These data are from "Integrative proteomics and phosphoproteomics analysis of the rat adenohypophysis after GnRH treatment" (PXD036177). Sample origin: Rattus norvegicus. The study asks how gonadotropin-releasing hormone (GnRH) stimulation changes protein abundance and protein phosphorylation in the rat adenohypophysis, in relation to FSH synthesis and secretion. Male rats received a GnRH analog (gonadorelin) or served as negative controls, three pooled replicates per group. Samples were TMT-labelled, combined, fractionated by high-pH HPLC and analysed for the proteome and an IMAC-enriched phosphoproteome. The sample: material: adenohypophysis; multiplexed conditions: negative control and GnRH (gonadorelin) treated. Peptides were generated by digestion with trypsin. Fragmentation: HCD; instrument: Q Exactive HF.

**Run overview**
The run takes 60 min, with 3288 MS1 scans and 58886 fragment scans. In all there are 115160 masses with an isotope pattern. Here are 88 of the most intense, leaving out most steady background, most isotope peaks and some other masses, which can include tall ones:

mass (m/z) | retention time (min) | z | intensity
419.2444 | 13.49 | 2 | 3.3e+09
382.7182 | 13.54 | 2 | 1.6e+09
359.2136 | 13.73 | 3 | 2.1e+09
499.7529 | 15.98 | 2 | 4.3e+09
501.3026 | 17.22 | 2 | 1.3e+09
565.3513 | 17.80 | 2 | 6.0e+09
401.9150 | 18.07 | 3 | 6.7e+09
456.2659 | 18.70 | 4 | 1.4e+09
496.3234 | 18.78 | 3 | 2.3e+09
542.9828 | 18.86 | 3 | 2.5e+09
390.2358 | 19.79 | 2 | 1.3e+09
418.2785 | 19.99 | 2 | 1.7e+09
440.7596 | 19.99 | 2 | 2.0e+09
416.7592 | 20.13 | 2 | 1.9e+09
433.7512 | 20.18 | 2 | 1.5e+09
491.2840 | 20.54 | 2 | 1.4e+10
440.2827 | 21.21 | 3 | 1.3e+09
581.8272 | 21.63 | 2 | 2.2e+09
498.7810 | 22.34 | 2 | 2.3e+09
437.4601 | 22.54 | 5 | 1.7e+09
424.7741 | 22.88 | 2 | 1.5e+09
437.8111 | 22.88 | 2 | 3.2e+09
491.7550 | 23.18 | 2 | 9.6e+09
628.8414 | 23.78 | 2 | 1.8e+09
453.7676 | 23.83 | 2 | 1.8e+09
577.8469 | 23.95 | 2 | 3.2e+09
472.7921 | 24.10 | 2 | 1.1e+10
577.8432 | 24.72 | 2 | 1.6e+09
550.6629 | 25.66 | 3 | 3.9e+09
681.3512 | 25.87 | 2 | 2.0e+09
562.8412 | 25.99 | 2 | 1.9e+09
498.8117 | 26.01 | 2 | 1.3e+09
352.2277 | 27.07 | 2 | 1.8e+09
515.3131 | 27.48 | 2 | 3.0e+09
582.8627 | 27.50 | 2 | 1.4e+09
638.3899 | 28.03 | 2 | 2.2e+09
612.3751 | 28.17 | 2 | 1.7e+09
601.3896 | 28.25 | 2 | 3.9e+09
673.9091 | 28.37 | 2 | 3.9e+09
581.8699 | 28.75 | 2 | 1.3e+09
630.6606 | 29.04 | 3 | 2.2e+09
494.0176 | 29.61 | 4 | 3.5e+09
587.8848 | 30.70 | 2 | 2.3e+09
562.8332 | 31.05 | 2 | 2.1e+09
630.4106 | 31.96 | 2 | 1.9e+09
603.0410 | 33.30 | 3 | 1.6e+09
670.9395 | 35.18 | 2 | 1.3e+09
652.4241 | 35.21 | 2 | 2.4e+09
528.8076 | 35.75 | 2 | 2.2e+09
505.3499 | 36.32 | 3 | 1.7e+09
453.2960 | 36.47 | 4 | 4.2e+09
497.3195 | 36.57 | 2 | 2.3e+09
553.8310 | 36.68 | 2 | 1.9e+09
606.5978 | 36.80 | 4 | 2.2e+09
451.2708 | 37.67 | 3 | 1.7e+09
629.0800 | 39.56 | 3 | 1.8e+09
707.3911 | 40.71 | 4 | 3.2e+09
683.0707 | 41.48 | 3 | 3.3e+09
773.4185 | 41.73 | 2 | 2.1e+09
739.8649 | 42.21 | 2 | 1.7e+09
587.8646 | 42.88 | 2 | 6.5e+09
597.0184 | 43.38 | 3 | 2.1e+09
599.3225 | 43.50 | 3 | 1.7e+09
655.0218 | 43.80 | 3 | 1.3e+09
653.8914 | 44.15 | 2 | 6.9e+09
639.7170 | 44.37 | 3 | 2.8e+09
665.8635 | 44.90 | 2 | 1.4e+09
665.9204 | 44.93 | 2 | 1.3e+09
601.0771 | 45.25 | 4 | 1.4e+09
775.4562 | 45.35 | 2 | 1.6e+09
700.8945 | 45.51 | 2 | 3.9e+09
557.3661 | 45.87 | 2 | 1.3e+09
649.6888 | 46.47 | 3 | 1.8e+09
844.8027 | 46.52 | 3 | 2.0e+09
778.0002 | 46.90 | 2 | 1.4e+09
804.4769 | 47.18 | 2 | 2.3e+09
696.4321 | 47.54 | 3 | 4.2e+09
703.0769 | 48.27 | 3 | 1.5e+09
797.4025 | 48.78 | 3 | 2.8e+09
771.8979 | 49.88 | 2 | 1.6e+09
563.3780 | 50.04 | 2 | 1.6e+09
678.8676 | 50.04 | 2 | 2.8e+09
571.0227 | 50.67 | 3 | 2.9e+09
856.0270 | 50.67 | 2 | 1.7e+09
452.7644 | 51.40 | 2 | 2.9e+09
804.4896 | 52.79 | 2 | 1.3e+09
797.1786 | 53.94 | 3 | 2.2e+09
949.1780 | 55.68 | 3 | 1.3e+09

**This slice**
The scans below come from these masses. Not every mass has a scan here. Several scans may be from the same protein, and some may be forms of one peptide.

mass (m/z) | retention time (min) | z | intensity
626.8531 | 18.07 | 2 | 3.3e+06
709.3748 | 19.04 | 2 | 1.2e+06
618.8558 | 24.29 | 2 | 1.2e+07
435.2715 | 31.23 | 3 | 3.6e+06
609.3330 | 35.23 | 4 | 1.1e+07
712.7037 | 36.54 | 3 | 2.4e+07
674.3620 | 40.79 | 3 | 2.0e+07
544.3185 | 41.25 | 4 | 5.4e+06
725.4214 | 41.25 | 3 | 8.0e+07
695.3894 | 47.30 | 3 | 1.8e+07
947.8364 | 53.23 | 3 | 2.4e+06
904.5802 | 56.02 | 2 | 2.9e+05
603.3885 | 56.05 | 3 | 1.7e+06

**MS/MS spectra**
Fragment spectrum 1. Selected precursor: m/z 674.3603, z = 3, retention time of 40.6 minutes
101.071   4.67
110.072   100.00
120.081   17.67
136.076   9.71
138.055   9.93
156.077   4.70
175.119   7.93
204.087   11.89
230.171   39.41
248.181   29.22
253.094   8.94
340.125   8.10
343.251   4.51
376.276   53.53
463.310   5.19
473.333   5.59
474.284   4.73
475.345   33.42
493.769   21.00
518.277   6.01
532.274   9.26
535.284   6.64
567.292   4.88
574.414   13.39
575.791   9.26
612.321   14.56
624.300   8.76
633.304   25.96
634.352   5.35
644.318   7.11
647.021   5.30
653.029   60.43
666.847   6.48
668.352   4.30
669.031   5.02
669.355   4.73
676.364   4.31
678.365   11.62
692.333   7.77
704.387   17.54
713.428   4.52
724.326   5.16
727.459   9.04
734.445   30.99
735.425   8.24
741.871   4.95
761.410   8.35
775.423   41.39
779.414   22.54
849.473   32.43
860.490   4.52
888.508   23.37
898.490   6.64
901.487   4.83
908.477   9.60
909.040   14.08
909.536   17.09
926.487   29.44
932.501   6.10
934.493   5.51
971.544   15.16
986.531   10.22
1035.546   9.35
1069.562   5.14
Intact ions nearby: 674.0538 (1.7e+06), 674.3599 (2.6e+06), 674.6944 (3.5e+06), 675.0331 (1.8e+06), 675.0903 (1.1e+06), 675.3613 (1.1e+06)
Match: (+229.16)-MLTEAIM(+15.99)HDC(+57.02)VVK(+229.16) 99%
Annotation:
101.071   4.67 [?]
110.072   100.00 [imm(H)]
120.081   17.67 [?]
136.076   9.71 [?]
138.055   9.93 [?]
156.077   4.70 [?]
175.119   7.93 [?]
204.087   11.89 [?]
230.171   39.41 [tag ion]
248.181   29.22 [?]
253.094   8.94 [int(HD)]
340.125   8.10 [?]
343.251   4.51 [?]
376.276   53.53 [y1]
463.310   5.19 [?]
473.333   5.59 [?]
474.284   4.73 [?]
475.345   33.42 [y2]
493.769   21.00 [y6^2]
518.277   6.01 [?]
532.274   9.26 [?]
535.284   6.64 [y7-64^2]
567.292   4.88 [y7^2]
574.414   13.39 [y3]
575.791   9.26 [?]
612.321   14.56 [?]
624.300   8.76 [?]
633.304   25.96 [?]
634.352   5.35 [?]
644.318   7.11 [b9^2]
647.021   5.30 [?]
653.029   60.43 [precursor-64^3]
666.847   6.48 [?]
668.352   4.30 [precursor-18^3]
669.031   5.02 [?]
669.355   4.73 [?]
676.364   4.31 [?]
678.365   11.62 [?]
692.333   7.77 [?]
704.387   17.54 [b4]
713.428   4.52 [?]
724.326   5.16 [?]
727.459   9.04 [?]
734.445   30.99 [y4]
735.425   8.24 [?]
741.871   4.95 [?]
761.410   8.35 [?]
775.423   41.39 [b5]
779.414   22.54 [?]
849.473   32.43 [y5]
860.490   4.52 [?]
888.508   23.37 [b6]
898.490   6.64 [?]
901.487   4.83 [?]
908.477   9.60 [?]
909.040   14.08 [?]
909.536   17.09 [?]
926.487   29.44 [?]
932.501   6.10 [?]
934.493   5.51 [?]
971.544   15.16 [b7-64]
986.531   10.22 [y6]
1035.546   9.35 [b7]
1069.562   5.14 [y7-64]

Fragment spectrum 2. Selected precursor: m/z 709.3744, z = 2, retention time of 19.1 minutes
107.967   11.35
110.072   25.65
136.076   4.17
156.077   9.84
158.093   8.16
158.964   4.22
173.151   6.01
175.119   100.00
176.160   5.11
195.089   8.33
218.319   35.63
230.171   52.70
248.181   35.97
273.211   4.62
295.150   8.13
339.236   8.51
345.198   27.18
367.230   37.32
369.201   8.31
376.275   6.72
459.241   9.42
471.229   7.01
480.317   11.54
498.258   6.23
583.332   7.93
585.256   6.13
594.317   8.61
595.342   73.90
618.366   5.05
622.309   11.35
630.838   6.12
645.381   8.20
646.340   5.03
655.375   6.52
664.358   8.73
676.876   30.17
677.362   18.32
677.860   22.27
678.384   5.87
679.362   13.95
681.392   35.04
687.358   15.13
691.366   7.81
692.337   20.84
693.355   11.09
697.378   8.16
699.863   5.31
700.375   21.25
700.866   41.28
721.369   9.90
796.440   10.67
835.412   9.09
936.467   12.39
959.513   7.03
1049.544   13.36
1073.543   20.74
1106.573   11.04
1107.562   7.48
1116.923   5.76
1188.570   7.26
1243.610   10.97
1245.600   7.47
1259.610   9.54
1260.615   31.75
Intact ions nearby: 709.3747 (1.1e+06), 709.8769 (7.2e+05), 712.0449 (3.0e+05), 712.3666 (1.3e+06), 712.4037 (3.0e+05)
Match: (+229.16)-DNYVNTIGHR 99%
Annotation:
107.967   11.35 [?]
110.072   25.65 [imm(H)]
136.076   4.17 [imm(Y)]
156.077   9.84 [?]
158.093   8.16 [y1-17]
158.964   4.22 [?]
173.151   6.01 [?]
175.119   100.00 [y1]
176.160   5.11 [?]
195.089   8.33 [int(GH)]
218.319   35.63 [?]
230.171   52.70 [tag ion]
248.181   35.97 [?]
273.211   4.62 [?]
295.150   8.13 [y2-17]
339.236   8.51 [?]
345.198   27.18 [b1]
367.230   37.32 [?]
369.201   8.31 [y3]
376.275   6.72 [?]
459.241   9.42 [b2]
471.229   7.01 [?]
480.317   11.54 [?]
498.258   6.23 [?]
583.332   7.93 [y5]
585.256   6.13 [?]
594.317   8.61 [a3]
595.342   73.90 [?]
618.366   5.05 [?]
622.309   11.35 [b3]
630.838   6.12 [?]
645.381   8.20 [?]
646.340   5.03 [?]
655.375   6.52 [?]
664.358   8.73 [?]
676.876   30.17 [?]
677.362   18.32 [?]
677.860   22.27 [?]
678.384   5.87 [?]
679.362   13.95 [y6-18]
681.392   35.04 [?]
687.358   15.13 [?]
691.366   7.81 [?]
692.337   20.84 [?]
693.355   11.09 [?]
697.378   8.16 [y6]
699.863   5.31 [?]
700.375   21.25 [precursor-18^2]
700.866   41.28 [precursor-17^2]
721.369   9.90 [b4]
796.440   10.67 [y7]
835.412   9.09 [b5]
936.467   12.39 [b6]
959.513   7.03 [y8]
1049.544   13.36 [b7]
1073.543   20.74 [y9]
1106.573   11.04 [b8]
1107.562   7.48 [?]
1116.923   5.76 [?]
1188.570   7.26 [?]
1243.610   10.97 [b9]
1245.600   7.47 [?]
1259.610   9.54 [?]
1260.615   31.75 [?]

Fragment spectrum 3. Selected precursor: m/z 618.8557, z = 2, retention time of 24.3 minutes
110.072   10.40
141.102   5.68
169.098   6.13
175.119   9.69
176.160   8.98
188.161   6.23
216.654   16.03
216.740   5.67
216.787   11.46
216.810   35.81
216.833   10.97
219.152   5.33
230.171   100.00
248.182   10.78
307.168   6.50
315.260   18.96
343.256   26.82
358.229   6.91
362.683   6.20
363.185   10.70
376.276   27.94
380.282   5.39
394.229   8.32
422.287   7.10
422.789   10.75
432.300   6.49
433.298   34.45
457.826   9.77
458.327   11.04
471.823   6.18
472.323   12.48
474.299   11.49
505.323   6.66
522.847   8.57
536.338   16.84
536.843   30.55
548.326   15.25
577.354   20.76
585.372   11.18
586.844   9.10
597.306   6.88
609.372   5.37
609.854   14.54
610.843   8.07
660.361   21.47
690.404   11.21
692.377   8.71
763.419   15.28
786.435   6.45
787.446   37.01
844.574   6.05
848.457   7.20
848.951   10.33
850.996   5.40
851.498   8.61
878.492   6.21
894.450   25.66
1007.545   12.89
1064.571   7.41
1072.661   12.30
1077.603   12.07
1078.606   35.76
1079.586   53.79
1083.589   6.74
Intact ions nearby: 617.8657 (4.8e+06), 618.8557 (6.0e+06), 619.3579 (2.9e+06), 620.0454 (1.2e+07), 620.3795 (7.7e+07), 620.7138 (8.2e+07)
Match: (+229.16)-IMADNSK(+229.16) 99%
Annotation:
110.072   10.40 [?]
141.102   5.68 [?]
169.098   6.13 [?]
175.119   9.69 [?]
176.160   8.98 [?]
188.161   6.23 [?]
216.654   16.03 [?]
216.740   5.67 [?]
216.787   11.46 [?]
216.810   35.81 [?]
216.833   10.97 [?]
219.152   5.33 [?]
230.171   100.00 [tag ion]
248.182   10.78 [?]
307.168   6.50 [?]
315.260   18.96 [a1]
343.256   26.82 [b1]
358.229   6.91 [?]
362.683   6.20 [?]
363.185   10.70 [?]
376.276   27.94 [y1]
380.282   5.39 [?]
394.229   8.32 [?]
422.287   7.10 [?]
422.789   10.75 [?]
432.300   6.49 [?]
433.298   34.45 [?]
457.826   9.77 [?]
458.327   11.04 [?]
471.823   6.18 [?]
472.323   12.48 [?]
474.299   11.49 [b2]
505.323   6.66 [?]
522.847   8.57 [?]
536.338   16.84 [?]
536.843   30.55 [?]
548.326   15.25 [?]
577.354   20.76 [y3]
585.372   11.18 [?]
586.844   9.10 [?]
597.306   6.88 [?]
609.372   5.37 [?]
609.854   14.54 [precursor-18^2]
610.843   8.07 [?]
660.361   21.47 [b4]
690.404   11.21 [?]
692.377   8.71 [y4]
763.419   15.28 [y5]
786.435   6.45 [?]
787.446   37.01 [?]
844.574   6.05 [?]
848.457   7.20 [?]
848.951   10.33 [?]
850.996   5.40 [?]
851.498   8.61 [?]
878.492   6.21 [?]
894.450   25.66 [y6]
1007.545   12.89 [?]
1064.571   7.41 [?]
1072.661   12.30 [?]
1077.603   12.07 [?]
1078.606   35.76 [?]
1079.586   53.79 [?]
1083.589   6.74 [?]

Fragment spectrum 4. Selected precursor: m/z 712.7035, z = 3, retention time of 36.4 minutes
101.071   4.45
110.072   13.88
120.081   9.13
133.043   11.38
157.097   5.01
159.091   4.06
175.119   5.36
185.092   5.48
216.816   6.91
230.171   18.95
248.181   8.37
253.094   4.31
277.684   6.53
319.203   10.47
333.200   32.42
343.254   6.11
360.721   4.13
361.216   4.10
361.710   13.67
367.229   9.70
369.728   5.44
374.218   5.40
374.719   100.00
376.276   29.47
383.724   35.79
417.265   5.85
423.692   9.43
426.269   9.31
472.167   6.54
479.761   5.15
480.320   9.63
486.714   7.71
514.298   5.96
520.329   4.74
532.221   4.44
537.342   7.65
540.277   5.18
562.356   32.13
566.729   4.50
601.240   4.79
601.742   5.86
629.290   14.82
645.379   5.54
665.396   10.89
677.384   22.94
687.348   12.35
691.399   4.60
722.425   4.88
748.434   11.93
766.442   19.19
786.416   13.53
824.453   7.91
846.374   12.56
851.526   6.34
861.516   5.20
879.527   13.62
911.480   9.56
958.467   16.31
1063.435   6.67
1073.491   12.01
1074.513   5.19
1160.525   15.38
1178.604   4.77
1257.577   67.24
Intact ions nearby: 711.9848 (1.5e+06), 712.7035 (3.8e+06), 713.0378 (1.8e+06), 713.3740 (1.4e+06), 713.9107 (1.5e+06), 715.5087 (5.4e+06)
Match: (+229.16)-IHGQTIPSDGDVFTYTR 99%
Annotation:
101.071   4.45 [imm(Q)]
110.072   13.88 [imm(H)]
120.081   9.13 [imm(F)]
133.043   11.38 [?]
157.097   5.01 [int(PS-28)]
159.091   4.06 [?]
175.119   5.36 [y1]
185.092   5.48 [int(PS)]
216.816   6.91 [?]
230.171   18.95 [tag ion]
248.181   8.37 [?]
253.094   4.31 [?]
277.684   6.53 [?]
319.203   10.47 [?]
333.200   32.42 [b4^2]
343.254   6.11 [b1]
360.721   4.13 [?]
361.216   4.10 [?]
361.710   13.67 [?]
367.229   9.70 [?]
369.728   5.44 [?]
374.218   5.40 [?]
374.719   100.00 [b5-18^2]
376.276   29.47 [?]
383.724   35.79 [b5^2]
417.265   5.85 [?]
423.692   9.43 [?]
426.269   9.31 [?]
472.167   6.54 [int(PSDGD)]
479.761   5.15 [?]
480.320   9.63 [?]
486.714   7.71 [?]
514.298   5.96 [?]
520.329   4.74 [?]
532.221   4.44 [?]
537.342   7.65 [?]
540.277   5.18 [y4]
562.356   32.13 [?]
566.729   4.50 [?]
601.240   4.79 [?]
601.742   5.86 [?]
629.290   14.82 [y11^2]
645.379   5.54 [?]
665.396   10.89 [b4]
677.384   22.94 [?]
687.348   12.35 [y5]
691.399   4.60 [?]
722.425   4.88 [?]
748.434   11.93 [b5-18]
766.442   19.19 [b5]
786.416   13.53 [y6]
824.453   7.91 [?]
846.374   12.56 [?]
851.526   6.34 [a6]
861.516   5.20 [b6-18]
879.527   13.62 [b6]
911.480   9.56 [?]
958.467   16.31 [y8]
1063.435   6.67 [?]
1073.491   12.01 [y9]
1074.513   5.19 [?]
1160.525   15.38 [y10]
1178.604   4.77 [?]
1257.577   67.24 [y11]

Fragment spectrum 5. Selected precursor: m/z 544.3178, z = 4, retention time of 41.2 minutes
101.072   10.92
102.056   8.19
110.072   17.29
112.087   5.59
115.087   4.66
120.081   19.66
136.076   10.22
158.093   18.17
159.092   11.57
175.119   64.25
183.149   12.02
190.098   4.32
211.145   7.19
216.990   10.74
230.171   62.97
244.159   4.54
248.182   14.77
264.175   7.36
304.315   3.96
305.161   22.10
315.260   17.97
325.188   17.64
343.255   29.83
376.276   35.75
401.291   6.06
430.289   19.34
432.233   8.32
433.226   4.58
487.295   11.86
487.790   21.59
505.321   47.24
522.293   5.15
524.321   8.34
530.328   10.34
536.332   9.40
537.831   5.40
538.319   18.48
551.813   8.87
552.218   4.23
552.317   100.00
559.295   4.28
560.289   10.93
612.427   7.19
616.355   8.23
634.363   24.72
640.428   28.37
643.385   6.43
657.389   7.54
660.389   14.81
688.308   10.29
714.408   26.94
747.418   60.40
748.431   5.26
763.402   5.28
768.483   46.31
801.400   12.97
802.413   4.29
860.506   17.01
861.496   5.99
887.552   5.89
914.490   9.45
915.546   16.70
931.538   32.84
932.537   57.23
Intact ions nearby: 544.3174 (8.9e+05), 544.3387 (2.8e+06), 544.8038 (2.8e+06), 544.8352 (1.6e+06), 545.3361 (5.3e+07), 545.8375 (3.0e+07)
Match: (+229.16)-SDQWK(+229.16)PLNLEEK(+229.16) 99%
Annotation:
101.072   10.92 [imm(Q)]
102.056   8.19 [imm(E)]
110.072   17.29 [?]
112.087   5.59 [?]
115.087   4.66 [?]
120.081   19.66 [?]
136.076   10.22 [?]
158.093   18.17 [?]
159.092   11.57 [imm(W)]
175.119   64.25 [?]
183.149   12.02 [?]
190.098   4.32 [?]
211.145   7.19 [?]
216.990   10.74 [?]
230.171   62.97 [tag ion]
244.159   4.54 [y2-18^2]
248.182   14.77 [?]
264.175   7.36 [?]
304.315   3.96 [?]
305.161   22.10 [?]
315.260   17.97 [?]
325.188   17.64 [int(PLN)]
343.255   29.83 [?]
376.276   35.75 [y1]
401.291   6.06 [?]
430.289   19.34 [?]
432.233   8.32 [b2]
433.226   4.58 [?]
487.295   11.86 [?]
487.790   21.59 [y6^2]
505.321   47.24 [y2]
522.293   5.15 [?]
524.321   8.34 [?]
530.328   10.34 [?]
536.332   9.40 [?]
537.831   5.40 [?]
538.319   18.48 [?]
551.813   8.87 [?]
552.218   4.23 [?]
552.317   100.00 [b5^2]
559.295   4.28 [?]
560.289   10.93 [b3]
612.427   7.19 [?]
616.355   8.23 [y3-18]
634.363   24.72 [y3]
640.428   28.37 [?]
643.385   6.43 [?]
657.389   7.54 [b7^2]
660.389   14.81 [?]
688.308   10.29 [?]
714.408   26.94 [b8^2]
747.418   60.40 [?]
748.431   5.26 [?]
763.402   5.28 [?]
768.483   46.31 [?]
801.400   12.97 [?]
802.413   4.29 [?]
860.506   17.01 [?]
861.496   5.99 [y5]
887.552   5.89 [?]
914.490   9.45 [?]
915.546   16.70 [?]
931.538   32.84 [?]
932.537   57.23 [?]

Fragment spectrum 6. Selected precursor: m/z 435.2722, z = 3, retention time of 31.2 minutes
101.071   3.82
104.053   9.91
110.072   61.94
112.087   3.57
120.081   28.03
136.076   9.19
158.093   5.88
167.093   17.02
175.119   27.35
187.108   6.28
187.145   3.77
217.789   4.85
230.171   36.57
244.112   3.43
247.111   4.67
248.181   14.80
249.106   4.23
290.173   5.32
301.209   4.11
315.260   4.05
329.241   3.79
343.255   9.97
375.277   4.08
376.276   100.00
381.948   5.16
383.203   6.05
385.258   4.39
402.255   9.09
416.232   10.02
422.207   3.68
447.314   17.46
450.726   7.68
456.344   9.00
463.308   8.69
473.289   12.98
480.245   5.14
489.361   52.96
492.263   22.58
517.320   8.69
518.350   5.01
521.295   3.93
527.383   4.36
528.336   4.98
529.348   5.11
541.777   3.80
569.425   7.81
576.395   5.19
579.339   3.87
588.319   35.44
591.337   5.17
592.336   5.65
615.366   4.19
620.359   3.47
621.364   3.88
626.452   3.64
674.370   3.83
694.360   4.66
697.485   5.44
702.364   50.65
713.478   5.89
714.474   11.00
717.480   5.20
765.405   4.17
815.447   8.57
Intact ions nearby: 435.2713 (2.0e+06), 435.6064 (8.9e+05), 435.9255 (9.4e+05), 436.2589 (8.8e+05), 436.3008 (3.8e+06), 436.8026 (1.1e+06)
Match: (+229.16)-ATADNLIK(+229.16) 99%
Annotation:
101.071   3.82 [?]
104.053   9.91 [?]
110.072   61.94 [?]
112.087   3.57 [?]
120.081   28.03 [?]
136.076   9.19 [?]
158.093   5.88 [?]
167.093   17.02 [?]
175.119   27.35 [?]
187.108   6.28 [?]
187.145   3.77 [?]
217.789   4.85 [?]
230.171   36.57 [tag ion]
244.112   3.43 [?]
247.111   4.67 [?]
248.181   14.80 [?]
249.106   4.23 [?]
290.173   5.32 [?]
301.209   4.11 [b1]
315.260   4.05 [?]
329.241   3.79 [?]
343.255   9.97 [?]
375.277   4.08 [?]
376.276   100.00 [y1]
381.948   5.16 [?]
383.203   6.05 [?]
385.258   4.39 [?]
402.255   9.09 [b2]
416.232   10.02 [?]
422.207   3.68 [?]
447.314   17.46 [?]
450.726   7.68 [?]
456.344   9.00 [?]
463.308   8.69 [?]
473.289   12.98 [b3]
480.245   5.14 [?]
489.361   52.96 [y2]
492.263   22.58 [?]
517.320   8.69 [?]
518.350   5.01 [?]
521.295   3.93 [?]
527.383   4.36 [?]
528.336   4.98 [?]
529.348   5.11 [?]
541.777   3.80 [?]
569.425   7.81 [?]
576.395   5.19 [?]
579.339   3.87 [?]
588.319   35.44 [b4]
591.337   5.17 [?]
592.336   5.65 [?]
615.366   4.19 [?]
620.359   3.47 [?]
621.364   3.88 [?]
626.452   3.64 [?]
674.370   3.83 [a5]
694.360   4.66 [?]
697.485   5.44 [?]
702.364   50.65 [b5]
713.478   5.89 [?]
714.474   11.00 [?]
717.480   5.20 [?]
765.405   4.17 [?]
815.447   8.57 [b6]

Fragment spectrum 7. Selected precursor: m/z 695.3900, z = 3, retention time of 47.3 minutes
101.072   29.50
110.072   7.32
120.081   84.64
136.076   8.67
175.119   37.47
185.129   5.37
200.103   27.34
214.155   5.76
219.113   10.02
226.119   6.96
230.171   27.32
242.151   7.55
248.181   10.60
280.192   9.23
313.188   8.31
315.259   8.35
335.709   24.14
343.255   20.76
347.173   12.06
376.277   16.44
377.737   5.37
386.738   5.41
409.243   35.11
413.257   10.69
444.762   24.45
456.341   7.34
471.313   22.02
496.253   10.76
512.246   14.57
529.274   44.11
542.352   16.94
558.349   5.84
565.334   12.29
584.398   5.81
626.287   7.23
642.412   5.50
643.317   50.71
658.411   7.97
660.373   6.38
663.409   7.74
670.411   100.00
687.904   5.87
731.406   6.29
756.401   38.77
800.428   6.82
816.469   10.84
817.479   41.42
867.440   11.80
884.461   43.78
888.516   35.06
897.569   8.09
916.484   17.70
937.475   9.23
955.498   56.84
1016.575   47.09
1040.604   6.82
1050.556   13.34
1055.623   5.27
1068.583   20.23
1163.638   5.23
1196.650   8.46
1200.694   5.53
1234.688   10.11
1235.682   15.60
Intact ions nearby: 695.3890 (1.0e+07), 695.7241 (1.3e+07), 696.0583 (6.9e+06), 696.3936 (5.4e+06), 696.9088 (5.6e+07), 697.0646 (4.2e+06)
Match: (+229.16)-IQAQFAQLAQLNPQER 99%
Annotation:
101.072   29.50 [imm(Q)]
110.072   7.32 [?]
120.081   84.64 [imm(F)]
136.076   8.67 [?]
175.119   37.47 [y1]
185.129   5.37 [int(LA)]
200.103   27.34 [int(QA)]
214.155   5.76 [int(QL-28)]
219.113   10.02 [int(FA)]
226.119   6.96 [int(PQ)]
230.171   27.32 [tag ion]
242.151   7.55 [int(QL)]
248.181   10.60 [?]
280.192   9.23 [?]
313.188   8.31 [int(AQL)]
315.259   8.35 [a1]
335.709   24.14 [?]
343.255   20.76 [b1]
347.173   12.06 [int(AQF)]
376.277   16.44 [?]
377.737   5.37 [?]
386.738   5.41 [?]
409.243   35.11 [?]
413.257   10.69 [?]
444.762   24.45 [?]
456.341   7.34 [?]
471.313   22.02 [b2]
496.253   10.76 [?]
512.246   14.57 [y4-17]
529.274   44.11 [y4]
542.352   16.94 [b3]
558.349   5.84 [?]
565.334   12.29 [?]
584.398   5.81 [?]
626.287   7.23 [y5-17]
642.412   5.50 [a4]
643.317   50.71 [y5]
658.411   7.97 [?]
660.373   6.38 [?]
663.409   7.74 [?]
670.411   100.00 [b4]
687.904   5.87 [?]
731.406   6.29 [?]
756.401   38.77 [y6]
800.428   6.82 [?]
816.469   10.84 [?]
817.479   41.42 [b5]
867.440   11.80 [y7-17]
884.461   43.78 [y7]
888.516   35.06 [b6]
897.569   8.09 [?]
916.484   17.70 [?]
937.475   9.23 [?]
955.498   56.84 [y8]
1016.575   47.09 [b7]
1040.604   6.82 [?]
1050.556   13.34 [?]
1055.623   5.27 [?]
1068.583   20.23 [y9]
1163.638   5.23 [?]
1196.650   8.46 [y10]
1200.694   5.53 [b9]
1234.688   10.11 [?]
1235.682   15.60 [?]

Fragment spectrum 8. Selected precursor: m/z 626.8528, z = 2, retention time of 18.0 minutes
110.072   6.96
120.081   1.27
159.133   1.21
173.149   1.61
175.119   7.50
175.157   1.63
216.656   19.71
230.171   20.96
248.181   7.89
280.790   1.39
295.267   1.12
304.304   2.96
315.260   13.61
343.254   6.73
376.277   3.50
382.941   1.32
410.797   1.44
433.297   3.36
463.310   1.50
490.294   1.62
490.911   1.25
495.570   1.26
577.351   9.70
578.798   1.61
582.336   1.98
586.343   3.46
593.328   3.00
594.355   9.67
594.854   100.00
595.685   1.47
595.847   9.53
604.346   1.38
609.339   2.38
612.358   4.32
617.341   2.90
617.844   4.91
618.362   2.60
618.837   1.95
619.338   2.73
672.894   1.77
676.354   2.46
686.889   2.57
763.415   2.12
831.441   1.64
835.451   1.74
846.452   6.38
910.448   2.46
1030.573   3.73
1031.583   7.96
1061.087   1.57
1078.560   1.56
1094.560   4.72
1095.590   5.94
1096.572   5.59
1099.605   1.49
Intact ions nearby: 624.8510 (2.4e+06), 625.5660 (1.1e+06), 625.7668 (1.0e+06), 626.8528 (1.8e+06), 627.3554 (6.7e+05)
Against scan 3, this peptide measures about 15.99 Da heavier. The peaks in common include that scan's b1, y1, y3 and y5. Shifted by that mass: that scan's b2 to 490.294, b4 to 676.354, y6 to 910.448.
Match: (+229.16)-IM(+15.99)ADNSK(+229.16) 90%
Annotation:
110.072   6.96 [?]
120.081   1.27 [?]
159.133   1.21 [?]
173.149   1.61 [?]
175.119   7.50 [?]
175.157   1.63 [?]
216.656   19.71 [?]
230.171   20.96 [tag ion]
248.181   7.89 [?]
280.790   1.39 [?]
295.267   1.12 [?]
304.304   2.96 [?]
315.260   13.61 [a1]
343.254   6.73 [b1]
376.277   3.50 [y1]
382.941   1.32 [?]
410.797   1.44 [?]
433.297   3.36 [?]
463.310   1.50 [y2]
490.294   1.62 [b2]
490.911   1.25 [?]
495.570   1.26 [?]
577.351   9.70 [y3]
578.798   1.61 [?]
582.336   1.98 [?]
586.343   3.46 [?]
593.328   3.00 [?]
594.355   9.67 [?]
594.854   100.00 [precursor-64^2]
595.685   1.47 [?]
595.847   9.53 [?]
604.346   1.38 [?]
609.339   2.38 [?]
612.358   4.32 [b4-64]
617.341   2.90 [?]
617.844   4.91 [precursor-18^2]
618.362   2.60 [?]
618.837   1.95 [?]
619.338   2.73 [?]
672.894   1.77 [?]
676.354   2.46 [b4]
686.889   2.57 [?]
763.415   2.12 [y5]
831.441   1.64 [?]
835.451   1.74 [?]
846.452   6.38 [y6-64]
910.448   2.46 [y6]
1030.573   3.73 [?]
1031.583   7.96 [?]
1061.087   1.57 [?]
1078.560   1.56 [?]
1094.560   4.72 [?]
1095.590   5.94 [?]
1096.572   5.59 [?]
1099.605   1.49 [?]

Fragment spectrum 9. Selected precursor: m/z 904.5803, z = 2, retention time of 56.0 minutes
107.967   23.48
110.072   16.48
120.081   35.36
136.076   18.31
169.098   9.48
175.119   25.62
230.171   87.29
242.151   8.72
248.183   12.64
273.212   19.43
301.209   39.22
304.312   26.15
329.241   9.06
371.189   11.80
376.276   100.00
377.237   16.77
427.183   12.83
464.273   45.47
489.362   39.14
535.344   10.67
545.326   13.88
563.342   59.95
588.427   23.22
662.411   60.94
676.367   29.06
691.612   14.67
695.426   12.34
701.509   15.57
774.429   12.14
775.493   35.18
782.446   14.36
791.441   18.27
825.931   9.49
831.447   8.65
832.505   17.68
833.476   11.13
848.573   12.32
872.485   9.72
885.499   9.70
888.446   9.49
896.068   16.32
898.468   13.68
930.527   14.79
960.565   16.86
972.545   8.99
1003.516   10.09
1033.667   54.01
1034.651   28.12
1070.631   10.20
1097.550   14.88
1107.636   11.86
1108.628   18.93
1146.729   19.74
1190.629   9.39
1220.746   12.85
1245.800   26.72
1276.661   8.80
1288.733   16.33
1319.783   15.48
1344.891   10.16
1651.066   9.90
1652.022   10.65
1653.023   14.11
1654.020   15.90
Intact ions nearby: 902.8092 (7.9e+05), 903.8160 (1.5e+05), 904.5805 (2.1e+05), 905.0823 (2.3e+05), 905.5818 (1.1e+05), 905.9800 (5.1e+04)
Match: (+229.16)-AYVVLGQFLVLK(+229.16) 99%
Annotation:
107.967   23.48 [?]
110.072   16.48 [?]
120.081   35.36 [imm(F)]
136.076   18.31 [imm(Y)]
169.098   9.48 [?]
175.119   25.62 [?]
230.171   87.29 [tag ion]
242.151   8.72 [?]
248.183   12.64 [?]
273.212   19.43 [a1]
301.209   39.22 [b1]
304.312   26.15 [?]
329.241   9.06 [?]
371.189   11.80 [?]
376.276   100.00 [y1]
377.237   16.77 [?]
427.183   12.83 [?]
464.273   45.47 [b2]
489.362   39.14 [y2]
535.344   10.67 [a3]
545.326   13.88 [b3-18]
563.342   59.95 [b3]
588.427   23.22 [y3]
662.411   60.94 [b4]
676.367   29.06 [?]
691.612   14.67 [?]
695.426   12.34 [?]
701.509   15.57 [y4]
774.429   12.14 [?]
775.493   35.18 [b5]
782.446   14.36 [?]
791.441   18.27 [?]
825.931   9.49 [?]
831.447   8.65 [?]
832.505   17.68 [b6]
833.476   11.13 [?]
848.573   12.32 [y5]
872.485   9.72 [?]
885.499   9.70 [?]
888.446   9.49 [?]
896.068   16.32 [precursor-17^2]
898.468   13.68 [?]
930.527   14.79 [?]
960.565   16.86 [b7]
972.545   8.99 [?]
1003.516   10.09 [?]
1033.667   54.01 [y7]
1034.651   28.12 [?]
1070.631   10.20 [?]
1097.550   14.88 [?]
1107.636   11.86 [b8]
1108.628   18.93 [?]
1146.729   19.74 [y8]
1190.629   9.39 [?]
1220.746   12.85 [b9]
1245.800   26.72 [y9]
1276.661   8.80 [?]
1288.733   16.33 [?]
1319.783   15.48 [b10]
1344.891   10.16 [y10]
1651.066   9.90 [?]
1652.022   10.65 [?]
1653.023   14.11 [?]
1654.020   15.90 [?]

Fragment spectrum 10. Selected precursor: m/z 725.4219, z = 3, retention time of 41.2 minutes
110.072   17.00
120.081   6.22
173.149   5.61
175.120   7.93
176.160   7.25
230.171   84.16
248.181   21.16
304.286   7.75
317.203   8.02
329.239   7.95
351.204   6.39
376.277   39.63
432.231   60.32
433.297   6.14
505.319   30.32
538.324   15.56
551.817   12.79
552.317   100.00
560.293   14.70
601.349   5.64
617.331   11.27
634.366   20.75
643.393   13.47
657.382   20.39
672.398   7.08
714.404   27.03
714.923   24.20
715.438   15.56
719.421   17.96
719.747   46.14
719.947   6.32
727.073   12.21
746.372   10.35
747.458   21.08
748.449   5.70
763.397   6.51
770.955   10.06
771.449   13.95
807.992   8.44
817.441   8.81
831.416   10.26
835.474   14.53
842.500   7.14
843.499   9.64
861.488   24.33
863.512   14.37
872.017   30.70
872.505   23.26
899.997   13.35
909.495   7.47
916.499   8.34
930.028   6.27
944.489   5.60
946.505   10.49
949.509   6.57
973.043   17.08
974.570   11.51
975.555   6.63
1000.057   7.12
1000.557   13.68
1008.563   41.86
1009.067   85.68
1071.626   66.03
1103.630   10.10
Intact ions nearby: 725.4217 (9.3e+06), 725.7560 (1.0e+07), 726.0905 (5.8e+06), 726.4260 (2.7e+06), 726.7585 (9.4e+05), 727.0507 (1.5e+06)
The same neutral mass as scan 5, in a different charge state and at about the same time. Recurring here: scan 5's b3, b5^2, b7^2, b8^2, y1, y2, y3 and y5.
Match: (+229.16)-SDQWK(+229.16)PLNLEEK(+229.16) 99%
Annotation:
110.072   17.00 [?]
120.081   6.22 [?]
173.149   5.61 [?]
175.120   7.93 [?]
176.160   7.25 [?]
230.171   84.16 [tag ion]
248.181   21.16 [?]
304.286   7.75 [?]
317.203   8.02 [b1]
329.239   7.95 [?]
351.204   6.39 [?]
376.277   39.63 [y1]
432.231   60.32 [b2]
433.297   6.14 [?]
505.319   30.32 [y2]
538.324   15.56 [?]
551.817   12.79 [?]
552.317   100.00 [b5^2]
560.293   14.70 [b3]
601.349   5.64 [?]
617.331   11.27 [y3-17]
634.366   20.75 [y3]
643.393   13.47 [?]
657.382   20.39 [b7^2]
672.398   7.08 [?]
714.404   27.03 [b8^2]
714.923   24.20 [?]
715.438   15.56 [?]
719.421   17.96 [precursor-18^3]
719.747   46.14 [precursor-17^3]
719.947   6.32 [?]
727.073   12.21 [?]
746.372   10.35 [b4]
747.458   21.08 [y4]
748.449   5.70 [?]
763.397   6.51 [?]
770.955   10.06 [b9^2]
771.449   13.95 [?]
807.992   8.44 [y9^2]
817.441   8.81 [?]
831.416   10.26 [?]
835.474   14.53 [b10^2]
842.500   7.14 [?]
843.499   9.64 [?]
861.488   24.33 [y5]
863.512   14.37 [y10-17^2]
872.017   30.70 [y10^2]
872.505   23.26 [?]
899.997   13.35 [b11^2]
909.495   7.47 [?]
916.499   8.34 [?]
930.028   6.27 [?]
944.489   5.60 [?]
946.505   10.49 [?]
949.509   6.57 [?]
973.043   17.08 [?]
974.570   11.51 [y6]
975.555   6.63 [?]
1000.057   7.12 [?]
1000.557   13.68 [?]
1008.563   41.86 [?]
1009.067   85.68 [?]
1071.626   66.03 [y7]
1103.630   10.10 [b5]

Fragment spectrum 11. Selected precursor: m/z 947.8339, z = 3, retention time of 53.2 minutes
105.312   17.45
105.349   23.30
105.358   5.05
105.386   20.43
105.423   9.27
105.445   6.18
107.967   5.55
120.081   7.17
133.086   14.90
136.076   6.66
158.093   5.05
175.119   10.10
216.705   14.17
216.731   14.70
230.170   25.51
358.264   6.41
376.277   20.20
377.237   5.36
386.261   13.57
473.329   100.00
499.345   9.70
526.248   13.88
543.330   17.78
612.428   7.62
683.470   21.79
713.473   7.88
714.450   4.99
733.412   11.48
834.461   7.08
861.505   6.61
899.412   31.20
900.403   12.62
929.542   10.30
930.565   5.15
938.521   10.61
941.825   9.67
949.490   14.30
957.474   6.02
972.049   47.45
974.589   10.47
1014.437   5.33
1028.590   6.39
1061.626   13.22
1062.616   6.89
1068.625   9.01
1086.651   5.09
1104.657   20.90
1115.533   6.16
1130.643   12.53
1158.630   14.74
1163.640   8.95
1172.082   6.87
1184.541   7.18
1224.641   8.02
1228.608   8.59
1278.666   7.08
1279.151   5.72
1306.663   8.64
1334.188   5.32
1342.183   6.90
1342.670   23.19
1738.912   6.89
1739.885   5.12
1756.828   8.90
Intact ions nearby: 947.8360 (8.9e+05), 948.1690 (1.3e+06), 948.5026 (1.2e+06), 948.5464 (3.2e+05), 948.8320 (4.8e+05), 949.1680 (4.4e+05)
Match: (+229.16)-GVILTSERPGIFSAGLDLMEMYGR 99%
Annotation:
105.312   17.45 [?]
105.349   23.30 [?]
105.358   5.05 [?]
105.386   20.43 [?]
105.423   9.27 [?]
105.445   6.18 [?]
107.967   5.55 [?]
120.081   7.17 [imm(F)]
133.086   14.90 [?]
136.076   6.66 [imm(Y)]
158.093   5.05 [y1-17]
175.119   10.10 [y1]
216.705   14.17 [?]
216.731   14.70 [?]
230.170   25.51 [tag ion]
358.264   6.41 [a2]
376.277   20.20 [?]
377.237   5.36 [?]
386.261   13.57 [b2]
473.329   100.00 [?]
499.345   9.70 [b3]
526.248   13.88 [y4]
543.330   17.78 [b8^2]
612.428   7.62 [b4]
683.470   21.79 [?]
713.473   7.88 [b5]
714.450   4.99 [?]
733.412   11.48 [?]
834.461   7.08 [?]
861.505   6.61 [?]
899.412   31.20 [y7]
900.403   12.62 [?]
929.542   10.30 [b7]
930.565   5.15 [?]
938.521   10.61 [?]
941.825   9.67 [precursor-18^3]
949.490   14.30 [?]
957.474   6.02 [?]
972.049   47.45 [b17^2]
974.589   10.47 [?]
1014.437   5.33 [y8]
1028.590   6.39 [b18^2]
1061.626   13.22 [?]
1062.616   6.89 [?]
1068.625   9.01 [b8-17]
1086.651   5.09 [?]
1104.657   20.90 [?]
1115.533   6.16 [y20^2]
1130.643   12.53 [?]
1158.630   14.74 [b20^2]
1163.640   8.95 [?]
1172.082   6.87 [y21^2]
1184.541   7.18 [y10]
1224.641   8.02 [?]
1228.608   8.59 [y22^2]
1278.666   7.08 [?]
1279.151   5.72 [?]
1306.663   8.64 [?]
1334.188   5.32 [b23^2]
1342.183   6.90 [?]
1342.670   23.19 [?]
1738.912   6.89 [?]
1739.885   5.12 [?]
1756.828   8.90 [y16]

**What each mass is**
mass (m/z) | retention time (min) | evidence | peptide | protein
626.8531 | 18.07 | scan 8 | (+229.16)-IM(+15.99)ADNSK(+229.16) | Eci1
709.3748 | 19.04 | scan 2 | (+229.16)-DNYVNTIGHR | Eci1
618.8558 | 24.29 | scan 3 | (+229.16)-IMADNSK(+229.16) | Eci1
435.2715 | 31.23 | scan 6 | (+229.16)-ATADNLIK(+229.16) | Eci1
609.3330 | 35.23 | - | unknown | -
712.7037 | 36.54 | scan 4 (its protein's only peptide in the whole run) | (+229.16)-IHGQTIPSDGDVFTYTR | Aldh1a7 (rests on one peptide)
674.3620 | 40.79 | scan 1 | (+229.16)-MLTEAIM(+15.99)HDC(+57.02)VVK(+229.16) | Eif4g1
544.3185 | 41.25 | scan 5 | (+229.16)-SDQWK(+229.16)PLNLEEK(+229.16) | Eif4g1
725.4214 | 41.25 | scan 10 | (+229.16)-SDQWK(+229.16)PLNLEEK(+229.16) | Eif4g1
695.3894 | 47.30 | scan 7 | (+229.16)-IQAQFAQLAQLNPQER | Stat5b
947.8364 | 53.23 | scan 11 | (+229.16)-GVILTSERPGIFSAGLDLMEMYGR | Eci1
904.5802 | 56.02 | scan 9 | (+229.16)-AYVVLGQFLVLK(+229.16) | Banf1
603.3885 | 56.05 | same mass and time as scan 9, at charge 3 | (+229.16)-AYVVLGQFLVLK(+229.16) | Banf1

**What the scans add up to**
- Scans 1, 5 and 10: 2 peptides of Eukaryotic translation initiation factor 4 gamma 1 (Eif4g1, D3ZU13). These scans cover residues 600-611 and 913-925 of its 1599 residues.
- Scans 2, 3, 6, 8 and 11: 4 peptides of Enoyl-CoA delta isomerase 1, mitochondrial (Eci1, P23965). These scans cover residues 80-103, 152-158, 178-187 and 248-255 of its 289 residues.